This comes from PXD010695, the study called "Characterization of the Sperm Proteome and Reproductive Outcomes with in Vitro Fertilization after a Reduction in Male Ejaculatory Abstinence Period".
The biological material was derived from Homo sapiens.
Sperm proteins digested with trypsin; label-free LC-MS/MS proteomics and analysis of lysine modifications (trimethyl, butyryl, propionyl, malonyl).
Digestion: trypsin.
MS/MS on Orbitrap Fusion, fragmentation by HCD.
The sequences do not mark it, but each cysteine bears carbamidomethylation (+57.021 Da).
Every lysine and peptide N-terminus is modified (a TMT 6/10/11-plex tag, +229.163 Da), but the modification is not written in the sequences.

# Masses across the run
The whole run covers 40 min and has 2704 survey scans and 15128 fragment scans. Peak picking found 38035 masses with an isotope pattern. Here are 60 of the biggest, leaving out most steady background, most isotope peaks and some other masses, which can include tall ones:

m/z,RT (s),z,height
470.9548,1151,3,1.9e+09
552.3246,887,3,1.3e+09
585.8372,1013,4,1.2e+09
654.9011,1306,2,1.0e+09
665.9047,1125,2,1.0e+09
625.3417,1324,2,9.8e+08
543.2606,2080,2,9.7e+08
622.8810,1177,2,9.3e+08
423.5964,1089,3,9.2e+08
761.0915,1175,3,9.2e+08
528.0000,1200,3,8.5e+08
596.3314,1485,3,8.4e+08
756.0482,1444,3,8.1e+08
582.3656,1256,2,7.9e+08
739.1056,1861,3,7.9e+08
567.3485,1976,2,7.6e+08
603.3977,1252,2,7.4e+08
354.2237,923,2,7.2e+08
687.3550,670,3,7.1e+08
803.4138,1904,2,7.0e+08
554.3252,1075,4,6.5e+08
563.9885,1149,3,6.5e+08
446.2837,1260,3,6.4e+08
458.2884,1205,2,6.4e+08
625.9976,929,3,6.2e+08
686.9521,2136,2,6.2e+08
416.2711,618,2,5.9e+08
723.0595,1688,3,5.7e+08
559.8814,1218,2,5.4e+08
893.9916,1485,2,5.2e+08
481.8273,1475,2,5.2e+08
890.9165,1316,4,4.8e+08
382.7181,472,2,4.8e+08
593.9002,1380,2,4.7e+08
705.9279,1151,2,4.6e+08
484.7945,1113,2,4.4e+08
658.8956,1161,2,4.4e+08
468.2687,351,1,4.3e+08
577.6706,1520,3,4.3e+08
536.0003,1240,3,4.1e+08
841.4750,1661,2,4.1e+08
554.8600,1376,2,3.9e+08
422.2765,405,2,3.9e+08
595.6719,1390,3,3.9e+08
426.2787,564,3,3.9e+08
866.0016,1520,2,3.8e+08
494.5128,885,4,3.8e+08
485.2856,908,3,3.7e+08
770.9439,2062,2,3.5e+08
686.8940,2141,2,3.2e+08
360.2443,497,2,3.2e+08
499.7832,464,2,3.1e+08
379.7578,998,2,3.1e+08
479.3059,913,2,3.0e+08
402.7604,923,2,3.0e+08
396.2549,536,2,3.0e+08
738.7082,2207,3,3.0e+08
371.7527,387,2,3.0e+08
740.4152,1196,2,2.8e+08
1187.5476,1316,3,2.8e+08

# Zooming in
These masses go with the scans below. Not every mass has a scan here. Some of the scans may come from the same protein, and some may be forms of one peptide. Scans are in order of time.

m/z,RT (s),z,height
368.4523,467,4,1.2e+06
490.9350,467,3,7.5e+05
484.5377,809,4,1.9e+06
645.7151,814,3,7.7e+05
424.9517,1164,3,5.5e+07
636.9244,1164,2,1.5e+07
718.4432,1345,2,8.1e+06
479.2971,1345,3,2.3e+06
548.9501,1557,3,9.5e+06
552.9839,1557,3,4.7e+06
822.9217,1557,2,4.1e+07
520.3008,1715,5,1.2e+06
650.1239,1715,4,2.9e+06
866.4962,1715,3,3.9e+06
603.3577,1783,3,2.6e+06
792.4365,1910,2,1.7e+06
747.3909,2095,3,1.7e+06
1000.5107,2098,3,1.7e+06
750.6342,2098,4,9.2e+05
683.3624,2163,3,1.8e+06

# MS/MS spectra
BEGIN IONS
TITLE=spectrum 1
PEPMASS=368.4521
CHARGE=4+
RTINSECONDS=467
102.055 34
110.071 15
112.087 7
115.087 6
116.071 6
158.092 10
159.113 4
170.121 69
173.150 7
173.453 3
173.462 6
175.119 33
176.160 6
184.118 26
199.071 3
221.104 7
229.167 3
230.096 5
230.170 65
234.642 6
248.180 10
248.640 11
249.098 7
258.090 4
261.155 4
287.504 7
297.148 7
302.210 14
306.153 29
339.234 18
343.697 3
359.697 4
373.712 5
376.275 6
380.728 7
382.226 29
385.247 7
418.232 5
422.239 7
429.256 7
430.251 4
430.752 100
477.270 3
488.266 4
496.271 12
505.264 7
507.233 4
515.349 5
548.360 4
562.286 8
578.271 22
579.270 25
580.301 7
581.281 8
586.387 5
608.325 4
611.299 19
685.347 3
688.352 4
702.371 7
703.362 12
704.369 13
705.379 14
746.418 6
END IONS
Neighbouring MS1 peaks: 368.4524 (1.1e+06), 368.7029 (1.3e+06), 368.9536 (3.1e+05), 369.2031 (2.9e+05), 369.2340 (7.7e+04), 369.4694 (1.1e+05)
Peak labels: 430.752 y5^2; 230.170 intact tag; 102.055 E immonium; 175.119 y1; 306.153 b3^2; 382.226 y4^2; 184.118 b1^2; 611.299 b3; 339.234 a1; 110.071 H immonium; 302.210 y3^2; 496.271 b2; 248.640 b2^2; 158.092 y1-17; 422.239 y5-17^2; 287.504 y5^3; 297.148 b3-18^2; 112.087 R-17 immonium; 746.418 y4-17; 515.349 y2-17; 230.096 internal PC-28; 586.387 y3-17; 373.712 y4-17^2; 488.266 y6^2; 258.090 internal PC
Suggested sequence: HEDPCAKR (confidence 99%)
Source protein: Importin-5 (IPO5, O00410)

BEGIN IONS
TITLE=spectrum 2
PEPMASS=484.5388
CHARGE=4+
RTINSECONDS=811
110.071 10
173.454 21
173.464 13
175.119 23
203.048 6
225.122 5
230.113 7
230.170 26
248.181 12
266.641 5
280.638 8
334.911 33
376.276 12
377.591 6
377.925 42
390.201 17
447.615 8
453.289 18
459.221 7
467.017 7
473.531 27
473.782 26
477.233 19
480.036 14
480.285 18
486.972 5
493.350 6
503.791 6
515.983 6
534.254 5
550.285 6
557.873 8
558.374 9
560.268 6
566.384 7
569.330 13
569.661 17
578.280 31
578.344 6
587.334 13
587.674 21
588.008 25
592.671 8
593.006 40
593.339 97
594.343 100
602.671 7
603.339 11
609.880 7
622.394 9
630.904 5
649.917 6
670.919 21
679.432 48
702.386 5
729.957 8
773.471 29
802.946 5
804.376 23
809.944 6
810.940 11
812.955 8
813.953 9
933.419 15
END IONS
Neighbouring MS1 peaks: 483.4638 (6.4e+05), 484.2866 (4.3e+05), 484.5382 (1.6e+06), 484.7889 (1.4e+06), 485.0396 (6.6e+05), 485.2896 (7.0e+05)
Peak labels: 679.432 y7^2; 377.925 y5^3; 334.911 y4^3; 578.280 b3; 773.471 y9^2; 230.170 intact tag; 588.008 b9^3+i; 175.119 y1; 804.376 b5; 670.919 y7-17^2; 587.674 b9^3; 477.233 b2; 480.285 precursor-17^4; 453.289 y7^3; 390.201 b1; 933.419 b6; 480.036 precursor-18^4; 622.394 y6-17^2; 558.374 y5-17^2+i; 729.957 y8^2; 557.873 y5-17^2; 459.221 b2-18; 566.384 y5^2; 515.983 y9^3; 560.268 b3-18; 550.285 a3; 493.350 y4-17^2; 630.904 y6^2; 486.972 y8^3; 702.386 b8^2
Suggested sequence: CSTPEEIKKR (confidence 99%)
Source protein: Destrin (DSTN, P60981)

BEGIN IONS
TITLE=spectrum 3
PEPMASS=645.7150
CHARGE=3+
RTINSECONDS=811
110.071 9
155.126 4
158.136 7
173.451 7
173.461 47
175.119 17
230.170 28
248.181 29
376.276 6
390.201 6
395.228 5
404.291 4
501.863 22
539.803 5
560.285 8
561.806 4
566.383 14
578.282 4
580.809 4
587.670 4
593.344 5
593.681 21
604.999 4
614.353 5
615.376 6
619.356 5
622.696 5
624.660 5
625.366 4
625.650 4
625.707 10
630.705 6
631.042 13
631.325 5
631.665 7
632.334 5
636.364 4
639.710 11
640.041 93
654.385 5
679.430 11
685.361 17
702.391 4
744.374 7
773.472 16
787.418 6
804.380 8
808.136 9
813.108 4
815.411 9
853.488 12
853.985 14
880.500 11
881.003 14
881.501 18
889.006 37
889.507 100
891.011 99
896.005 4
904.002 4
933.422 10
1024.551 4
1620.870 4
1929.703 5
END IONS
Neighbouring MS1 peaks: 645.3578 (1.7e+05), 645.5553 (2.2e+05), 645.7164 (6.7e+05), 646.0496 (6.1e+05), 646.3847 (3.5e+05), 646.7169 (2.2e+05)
Same neutral mass as scan 2, at another charge and at about the same time. The peaks in common include scan 2's b3, b5, b6, b8^2, y1, y5^2, y7^2 and y9^2.
Peak labels: 640.041 precursor-17^3; 230.170 intact tag; 501.863 y4^2; 881.501 b9^2+i; 175.119 y1; 773.472 y9^2; 881.003 b9^2; 566.383 y5^2; 639.710 precursor-18^3; 679.430 y7^2; 933.422 b6; 804.380 b5; 390.201 b1; 578.282 b3; 702.391 b8^2
Suggested sequence: CSTPEEIKKR (confidence 99%)
Source protein: Destrin (DSTN, P60981)

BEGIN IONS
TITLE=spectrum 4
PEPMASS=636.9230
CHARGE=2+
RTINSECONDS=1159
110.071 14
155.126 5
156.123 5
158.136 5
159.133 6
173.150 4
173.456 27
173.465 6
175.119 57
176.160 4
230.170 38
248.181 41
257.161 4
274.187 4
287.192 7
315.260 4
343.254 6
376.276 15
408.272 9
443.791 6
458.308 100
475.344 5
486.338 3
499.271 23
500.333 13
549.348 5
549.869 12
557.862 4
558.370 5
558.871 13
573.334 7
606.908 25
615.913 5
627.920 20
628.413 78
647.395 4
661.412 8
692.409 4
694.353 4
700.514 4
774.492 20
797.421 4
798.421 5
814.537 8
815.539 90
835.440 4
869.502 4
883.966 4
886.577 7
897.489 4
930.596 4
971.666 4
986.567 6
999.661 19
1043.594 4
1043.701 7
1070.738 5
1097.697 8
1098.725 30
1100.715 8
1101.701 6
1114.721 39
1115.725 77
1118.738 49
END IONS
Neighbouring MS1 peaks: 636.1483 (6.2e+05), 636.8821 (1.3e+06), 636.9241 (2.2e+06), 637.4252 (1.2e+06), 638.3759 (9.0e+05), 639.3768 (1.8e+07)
Peak labels: 458.308 y4; 815.539 b3; 628.413 precursor-17^2; 175.119 y1; 230.170 intact tag; 1098.725 b6; 627.920 precursor-18^2; 999.661 b5; 500.333 b5^2; 549.869 b6^2; 886.577 b4; 573.334 y5; 343.254 b1; 443.791 b4^2; 1070.738 a6; 257.161 y2-17; 700.514 b2; 930.596 y6; 274.187 y2; 971.666 a5; 315.260 a1
Suggested sequence: LKDALVR (confidence 99%)
Source protein: Dynactin subunit 1 (DCTN1, Q14203)

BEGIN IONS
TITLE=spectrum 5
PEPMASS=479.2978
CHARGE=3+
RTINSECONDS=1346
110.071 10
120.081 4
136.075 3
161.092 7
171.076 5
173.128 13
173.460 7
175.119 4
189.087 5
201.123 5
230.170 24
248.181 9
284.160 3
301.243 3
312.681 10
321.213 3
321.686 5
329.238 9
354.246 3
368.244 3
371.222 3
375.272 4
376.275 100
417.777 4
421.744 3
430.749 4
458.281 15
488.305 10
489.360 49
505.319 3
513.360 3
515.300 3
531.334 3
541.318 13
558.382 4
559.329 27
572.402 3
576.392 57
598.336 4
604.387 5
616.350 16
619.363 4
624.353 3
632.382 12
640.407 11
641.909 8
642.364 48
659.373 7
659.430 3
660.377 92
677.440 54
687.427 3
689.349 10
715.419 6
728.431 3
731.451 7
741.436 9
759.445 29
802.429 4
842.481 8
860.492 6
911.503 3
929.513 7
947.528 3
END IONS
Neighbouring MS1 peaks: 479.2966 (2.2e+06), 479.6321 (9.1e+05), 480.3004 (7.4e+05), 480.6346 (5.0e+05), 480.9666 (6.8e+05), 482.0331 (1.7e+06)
Peak labels: 376.275 y1; 660.377 b4; 576.392 y3; 677.440 y4; 489.360 y2; 642.364 b4-18; 759.445 b5; 559.329 b3; 230.170 intact tag; 458.281 b2; 173.128 internal TV-28; 541.318 b3-18; 632.382 a4; 329.238 b1; 741.436 b5-18; 842.481 b6-18; 161.092 internal TS-28; 929.513 b7-18; 731.451 a5; 860.492 b6; 189.087 internal TS; 171.076 internal TS-18; 201.123 internal TV; 558.382 y3-18; 947.528 b7; 301.243 a1; 659.430 y4-18; 531.334 a3
Suggested sequence: VETTVTSLK (confidence 99%)
Source protein: Tumor protein D53 (TPD52L1, Q16890)

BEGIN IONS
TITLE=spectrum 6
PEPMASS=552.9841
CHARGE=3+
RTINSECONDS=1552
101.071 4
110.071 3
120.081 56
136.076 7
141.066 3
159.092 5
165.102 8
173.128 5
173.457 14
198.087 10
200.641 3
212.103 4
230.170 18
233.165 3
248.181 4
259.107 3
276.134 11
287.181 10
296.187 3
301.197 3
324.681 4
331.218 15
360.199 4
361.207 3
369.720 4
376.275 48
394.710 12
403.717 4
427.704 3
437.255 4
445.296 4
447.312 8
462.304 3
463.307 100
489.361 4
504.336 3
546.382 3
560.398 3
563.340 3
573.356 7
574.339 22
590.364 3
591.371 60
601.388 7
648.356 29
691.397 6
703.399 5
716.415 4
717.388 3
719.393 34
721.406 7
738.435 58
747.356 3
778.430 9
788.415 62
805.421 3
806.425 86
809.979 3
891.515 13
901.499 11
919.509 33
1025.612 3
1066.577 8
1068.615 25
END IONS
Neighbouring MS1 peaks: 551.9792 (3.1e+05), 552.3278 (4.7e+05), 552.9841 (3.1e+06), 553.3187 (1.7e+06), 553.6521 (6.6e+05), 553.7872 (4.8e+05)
Peak labels: 463.307 y2; 806.425 b6; 788.415 b6-18; 591.371 y3; 738.435 y4; 120.081 F immonium; 376.275 y1; 719.393 b5; 919.509 b7; 648.356 b4; 574.339 y3-17; 230.170 intact tag; 331.218 b1; 891.515 a7; 901.499 b7-18; 276.134 internal FQ; 287.181 y3-18^2; 778.430 a6; 1066.577 b8; 721.406 y4-17; 136.076 Y immonium; 573.356 y3-18; 691.397 a5; 369.720 y4^2; 101.071 Q immonium; 445.296 y2-18; 361.207 y4-17^2; 563.340 a3; 296.187 y3^2
Suggested sequence: TPYGASIFQSK (confidence 99%)
Source protein: Transducin-like enhancer protein 4 (TLE4, Q04727) (or a close relative)

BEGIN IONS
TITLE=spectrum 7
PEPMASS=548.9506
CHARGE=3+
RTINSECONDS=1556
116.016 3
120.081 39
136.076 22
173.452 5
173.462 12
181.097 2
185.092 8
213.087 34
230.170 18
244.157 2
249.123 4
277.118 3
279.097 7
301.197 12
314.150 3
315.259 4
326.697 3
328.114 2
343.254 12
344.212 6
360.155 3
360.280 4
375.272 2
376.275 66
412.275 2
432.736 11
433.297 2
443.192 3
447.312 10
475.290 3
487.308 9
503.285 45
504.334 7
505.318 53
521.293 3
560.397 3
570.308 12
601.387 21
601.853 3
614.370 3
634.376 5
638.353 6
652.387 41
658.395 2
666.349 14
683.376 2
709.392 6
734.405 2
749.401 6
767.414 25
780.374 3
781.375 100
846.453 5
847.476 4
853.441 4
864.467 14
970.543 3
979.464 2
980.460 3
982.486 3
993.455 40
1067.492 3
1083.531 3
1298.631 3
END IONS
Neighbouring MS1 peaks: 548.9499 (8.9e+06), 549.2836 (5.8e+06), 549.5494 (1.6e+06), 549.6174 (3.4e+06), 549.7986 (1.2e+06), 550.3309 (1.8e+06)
Peak labels: 781.375 b4; 376.275 y1; 505.318 y2; 503.285 b2; 652.387 y3; 993.455 b6; 120.081 F immonium; 213.087 internal DP; 767.414 y4; 136.076 Y immonium; 230.170 intact tag; 666.349 b3; 864.467 y5; 343.254 b1; 432.736 y5^2; 487.308 y2-18; 185.092 internal DP-28; 279.097 internal YD; 749.401 y4-18; 638.353 a3; 846.453 y5-18; 634.376 y3-18; 315.259 a1; 249.123 internal FE-28; 475.290 a2; 360.155 internal PDF; 326.697 y3^2; 277.118 internal FE; 328.114 internal DPD; 244.157 y2-18^2
Suggested sequence: LCYDPDFEK (confidence 99%)
Source protein: Glutathione S-transferase Mu 5 (GSTM5, P46439) (or a close relative)

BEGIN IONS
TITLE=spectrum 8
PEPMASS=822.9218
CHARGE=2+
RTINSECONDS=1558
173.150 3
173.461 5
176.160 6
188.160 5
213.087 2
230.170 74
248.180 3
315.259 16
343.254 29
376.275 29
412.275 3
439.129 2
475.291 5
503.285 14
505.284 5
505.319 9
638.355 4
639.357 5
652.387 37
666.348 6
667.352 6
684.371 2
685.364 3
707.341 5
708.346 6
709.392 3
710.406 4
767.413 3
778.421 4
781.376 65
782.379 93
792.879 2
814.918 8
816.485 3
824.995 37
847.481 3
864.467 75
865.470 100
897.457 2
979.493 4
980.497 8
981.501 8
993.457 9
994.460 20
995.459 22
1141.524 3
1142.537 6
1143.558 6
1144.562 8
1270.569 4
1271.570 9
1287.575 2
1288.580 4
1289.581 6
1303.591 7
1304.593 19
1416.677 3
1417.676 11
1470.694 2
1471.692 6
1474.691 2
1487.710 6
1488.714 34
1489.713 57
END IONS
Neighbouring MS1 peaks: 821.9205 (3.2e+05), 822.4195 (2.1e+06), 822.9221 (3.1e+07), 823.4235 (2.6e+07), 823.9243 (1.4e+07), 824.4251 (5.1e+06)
Same neutral mass as scan 7, in a different charge state and at about the same time. The peaks in common include that scan's b3, b4, b6, y1, y2, y3, y4 and y5.
Peak labels: 864.467 y5; 230.170 intact tag; 781.376 b4; 652.387 y3; 376.275 y1; 343.254 b1; 315.259 a1; 503.285 b2; 993.457 b6; 505.319 y2; 666.348 b3; 475.291 a2; 979.493 y6; 638.355 a3; 767.413 y4; 439.129 internal CYD
Suggested sequence: LCYDPDFEK (confidence 99%)
Source protein: Glutathione S-transferase Mu 5 (GSTM5, P46439) (or a close relative)

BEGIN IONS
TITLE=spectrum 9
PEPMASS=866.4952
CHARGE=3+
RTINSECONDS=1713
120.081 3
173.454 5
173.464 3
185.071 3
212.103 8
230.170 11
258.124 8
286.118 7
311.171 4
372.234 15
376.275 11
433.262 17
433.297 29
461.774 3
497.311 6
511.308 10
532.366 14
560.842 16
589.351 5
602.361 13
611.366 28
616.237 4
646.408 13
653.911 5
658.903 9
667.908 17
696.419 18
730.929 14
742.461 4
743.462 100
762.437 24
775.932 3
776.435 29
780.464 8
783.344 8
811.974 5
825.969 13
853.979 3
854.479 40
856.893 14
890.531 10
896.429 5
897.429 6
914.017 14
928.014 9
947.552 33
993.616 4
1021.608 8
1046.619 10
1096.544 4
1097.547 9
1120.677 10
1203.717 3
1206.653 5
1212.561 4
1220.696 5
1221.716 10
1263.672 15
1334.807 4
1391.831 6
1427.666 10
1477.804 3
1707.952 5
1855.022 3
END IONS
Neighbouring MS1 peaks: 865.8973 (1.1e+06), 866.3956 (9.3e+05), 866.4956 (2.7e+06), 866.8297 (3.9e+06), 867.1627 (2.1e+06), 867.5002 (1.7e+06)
Peak labels: 743.462 y5; 854.479 b12^2; 947.552 y7; 433.297 y2; 776.435 b10^2; 611.366 b7^2; 696.419 b9^2; 433.262 b3^2; 667.908 b8^2; 560.842 b6^2; 372.234 y5^2; 1263.672 y10; 532.366 y3; 646.408 y4; 825.969 b11^2; 602.361 b7-18^2; 230.170 intact tag; 376.275 y1; 1120.677 b6; 890.531 y6; 1221.716 b7; 1046.619 y8; 511.308 b5^2; 928.014 b13^2; 658.903 b8-18^2; 1021.608 b5; 212.103 internal PN; 1391.831 b9; 1206.653 y9; 1707.952 b12; 1334.807 b8; 993.616 a5; 311.171 internal PNV; 1855.022 b13; 120.081 F immonium; 1203.717 b7-18; 461.774 b4^2; 1477.804 y12
Suggested sequence: YKDGVVTIGCVGFPNVGK (confidence 99%)
Source protein: Guanine nucleotide-binding protein-like 1 (GNL1, P36915)

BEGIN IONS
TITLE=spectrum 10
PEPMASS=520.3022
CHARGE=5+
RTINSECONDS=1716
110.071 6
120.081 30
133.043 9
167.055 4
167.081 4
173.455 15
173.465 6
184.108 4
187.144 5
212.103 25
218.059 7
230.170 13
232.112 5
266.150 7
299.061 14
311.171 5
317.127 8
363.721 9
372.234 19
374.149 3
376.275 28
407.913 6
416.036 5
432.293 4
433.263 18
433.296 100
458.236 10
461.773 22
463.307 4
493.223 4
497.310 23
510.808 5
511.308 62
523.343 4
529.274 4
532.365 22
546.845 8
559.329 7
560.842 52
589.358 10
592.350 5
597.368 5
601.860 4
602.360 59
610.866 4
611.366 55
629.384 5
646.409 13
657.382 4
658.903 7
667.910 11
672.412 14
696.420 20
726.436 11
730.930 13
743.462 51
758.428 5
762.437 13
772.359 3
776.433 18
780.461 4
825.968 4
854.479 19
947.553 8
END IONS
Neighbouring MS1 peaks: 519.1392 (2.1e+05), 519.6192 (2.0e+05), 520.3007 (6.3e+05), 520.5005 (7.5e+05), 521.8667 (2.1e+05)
The same neutral mass as scan 9, in a different charge state and at about the same time. Shared peaks include that scan's b12^2, y1, y2, y3, y4, y5, y5^2 and y7.
Peak labels: 433.296 y2; 511.308 b5^2; 602.360 b7-18^2; 611.366 b7^2; 560.842 b6^2; 743.462 y5; 120.081 F immonium; 376.275 y1; 212.103 internal PN; 461.773 b4^2; 532.365 y3; 696.420 b9^2; 372.234 y5^2; 854.479 b12^2; 776.433 b10^2; 433.263 b3^2; 230.170 intact tag; 646.409 y4; 726.436 y5-17; 667.910 b8^2; 363.721 y5-17^2; 133.043 C(cam) immonium; 317.127 internal GCV; 947.553 y7; 218.059 internal GC; 658.903 b8-18^2; 311.171 internal PNV; 629.384 y4-17; 184.108 internal PN-28; 825.968 b11^2; 374.149 internal GCVG
Suggested sequence: YKDGVVTIGCVGFPNVGK (confidence 99%)
Source protein: Guanine nucleotide-binding protein-like 1 (GNL1, P36915)

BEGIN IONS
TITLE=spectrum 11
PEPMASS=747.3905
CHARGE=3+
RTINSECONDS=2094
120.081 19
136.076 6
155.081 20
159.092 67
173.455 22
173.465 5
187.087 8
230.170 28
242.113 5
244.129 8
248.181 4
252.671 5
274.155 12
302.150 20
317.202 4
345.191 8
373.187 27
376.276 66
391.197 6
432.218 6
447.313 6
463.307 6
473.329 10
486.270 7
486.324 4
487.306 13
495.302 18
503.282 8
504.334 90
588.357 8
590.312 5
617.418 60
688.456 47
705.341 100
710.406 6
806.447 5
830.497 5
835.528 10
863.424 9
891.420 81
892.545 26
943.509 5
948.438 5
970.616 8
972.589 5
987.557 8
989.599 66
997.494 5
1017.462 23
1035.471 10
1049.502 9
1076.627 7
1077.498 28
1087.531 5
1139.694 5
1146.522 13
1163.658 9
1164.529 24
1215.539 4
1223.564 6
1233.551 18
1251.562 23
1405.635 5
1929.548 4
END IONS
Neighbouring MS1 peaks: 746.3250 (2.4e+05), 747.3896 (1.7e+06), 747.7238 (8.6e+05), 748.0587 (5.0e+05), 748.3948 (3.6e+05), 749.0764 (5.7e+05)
Peak labels: 705.341 b4; 504.334 y2; 891.420 b5; 159.092 W immonium; 376.276 y1; 989.599 y7; 617.418 y3; 688.456 y4; 230.170 intact tag; 1077.498 b6; 373.187 internal PGFA; 892.545 y6; 1164.529 b7; 1251.562 b8; 155.081 internal PG; 302.150 internal PGF; 120.081 F immonium; 495.302 y7^2; 1233.551 b8-18; 1146.522 b7-18; 487.306 y2-17; 835.528 y5; 1163.658 y9; 863.424 a5; 1049.502 a6; 503.282 b2; 486.270 internal PGFAI; 1076.627 y8; 1223.564 a8; 590.312 b3; 252.671 y2^2; 1405.635 b10; 242.113 internal SPG; 317.202 b1; 486.324 y2-18
Suggested sequence: SWSDWWSSPGFAIQK (confidence 99%)
Source protein: Lipoprotein lipase (LPL, P06858)

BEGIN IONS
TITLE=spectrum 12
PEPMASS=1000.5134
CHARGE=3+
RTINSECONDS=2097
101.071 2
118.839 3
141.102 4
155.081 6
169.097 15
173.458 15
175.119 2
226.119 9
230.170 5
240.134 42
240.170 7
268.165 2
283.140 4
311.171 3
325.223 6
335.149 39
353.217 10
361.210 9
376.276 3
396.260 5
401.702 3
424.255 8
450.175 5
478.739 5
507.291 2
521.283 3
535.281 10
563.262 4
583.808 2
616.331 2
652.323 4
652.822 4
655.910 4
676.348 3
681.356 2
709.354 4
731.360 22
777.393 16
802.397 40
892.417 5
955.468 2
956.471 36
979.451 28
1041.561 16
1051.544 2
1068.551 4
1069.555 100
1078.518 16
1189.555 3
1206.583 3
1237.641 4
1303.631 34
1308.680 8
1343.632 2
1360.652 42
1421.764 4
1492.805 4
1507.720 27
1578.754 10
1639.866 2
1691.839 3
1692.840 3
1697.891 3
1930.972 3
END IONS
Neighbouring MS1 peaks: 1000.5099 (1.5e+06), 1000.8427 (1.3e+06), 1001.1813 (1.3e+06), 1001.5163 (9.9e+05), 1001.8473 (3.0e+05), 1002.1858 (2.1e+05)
Peak labels: 1069.555 b9; 240.134 internal PAA; 1360.652 y12; 802.397 b6; 335.149 y2; 956.471 b8; 1303.631 y11; 979.451 y8; 1507.720 y13; 731.360 b5; 777.393 y6; 1041.561 a9; 1078.518 y9; 169.097 internal AP; 353.217 internal IPAA; 1578.754 y14; 361.210 b1; 226.119 internal PQ; 424.255 internal PAALA; 1308.680 b12; 155.081 internal PG; 450.175 y3; 892.417 y7; 230.170 intact tag; 283.140 internal GPQ; 563.262 y4; 652.822 y11^2+i; 1492.805 b14; 1237.641 b11; 652.323 y11^2; 1421.764 b13; 141.102 internal AP-28; 676.348 y5; 1930.972 y18; 1692.840 y15+i; 1691.839 y15; 1189.555 y10-17; 1206.583 y10; 101.071 Q immonium; 1343.632 y12-17; 175.119 y1; 507.291 internal PGIPAA; 268.165 internal PGI; 1051.544 b9-18; 1639.866 b15; 616.331 b4
Suggested sequence: MPGTDAPGIPAALAFGPQVSDTLLDCR (confidence 99%)
Source protein: Dynactin subunit 1 (DCTN1, Q14203)

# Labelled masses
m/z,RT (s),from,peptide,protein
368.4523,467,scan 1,HEDPCAKR,IPO5
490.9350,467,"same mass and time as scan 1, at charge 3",HEDPCAKR,IPO5
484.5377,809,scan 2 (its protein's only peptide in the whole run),CSTPEEIKKR,DSTN (rests on one peptide)
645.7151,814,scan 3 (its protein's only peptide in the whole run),CSTPEEIKKR,DSTN (rests on one peptide)
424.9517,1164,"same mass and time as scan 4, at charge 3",LKDALVR,DCTN1
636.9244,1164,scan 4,LKDALVR,DCTN1
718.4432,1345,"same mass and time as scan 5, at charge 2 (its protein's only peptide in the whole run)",VETTVTSLK,TPD52L1 (rests on one peptide)
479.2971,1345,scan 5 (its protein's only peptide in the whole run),VETTVTSLK,TPD52L1 (rests on one peptide)
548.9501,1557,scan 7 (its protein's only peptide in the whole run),LCYDPDFEK,GSTM5 (or a close relative) (rests on one peptide)
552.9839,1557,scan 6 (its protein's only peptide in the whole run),TPYGASIFQSK,TLE4 (or a close relative) (rests on one peptide)
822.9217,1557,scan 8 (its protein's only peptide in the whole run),LCYDPDFEK,GSTM5 (or a close relative) (rests on one peptide)
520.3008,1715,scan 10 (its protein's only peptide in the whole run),YKDGVVTIGCVGFPNVGK,GNL1 (rests on one peptide)
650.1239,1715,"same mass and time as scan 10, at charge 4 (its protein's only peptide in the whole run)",YKDGVVTIGCVGFPNVGK,GNL1 (rests on one peptide)
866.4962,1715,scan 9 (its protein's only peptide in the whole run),YKDGVVTIGCVGFPNVGK,GNL1 (rests on one peptide)
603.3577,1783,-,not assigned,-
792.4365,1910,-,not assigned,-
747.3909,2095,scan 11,SWSDWWSSPGFAIQK,LPL
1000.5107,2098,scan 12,MPGTDAPGIPAALAFGPQVSDTLLDCR,DCTN1
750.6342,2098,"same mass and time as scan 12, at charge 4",MPGTDAPGIPAALAFGPQVSDTLLDCR,DCTN1
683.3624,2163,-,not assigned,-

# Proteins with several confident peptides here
- Scans 4 and 12: 2 peptides of Dynactin subunit 1 (DCTN1, Q14203). These scans cover residues 370-376 and 805-831 of its 1278 residues.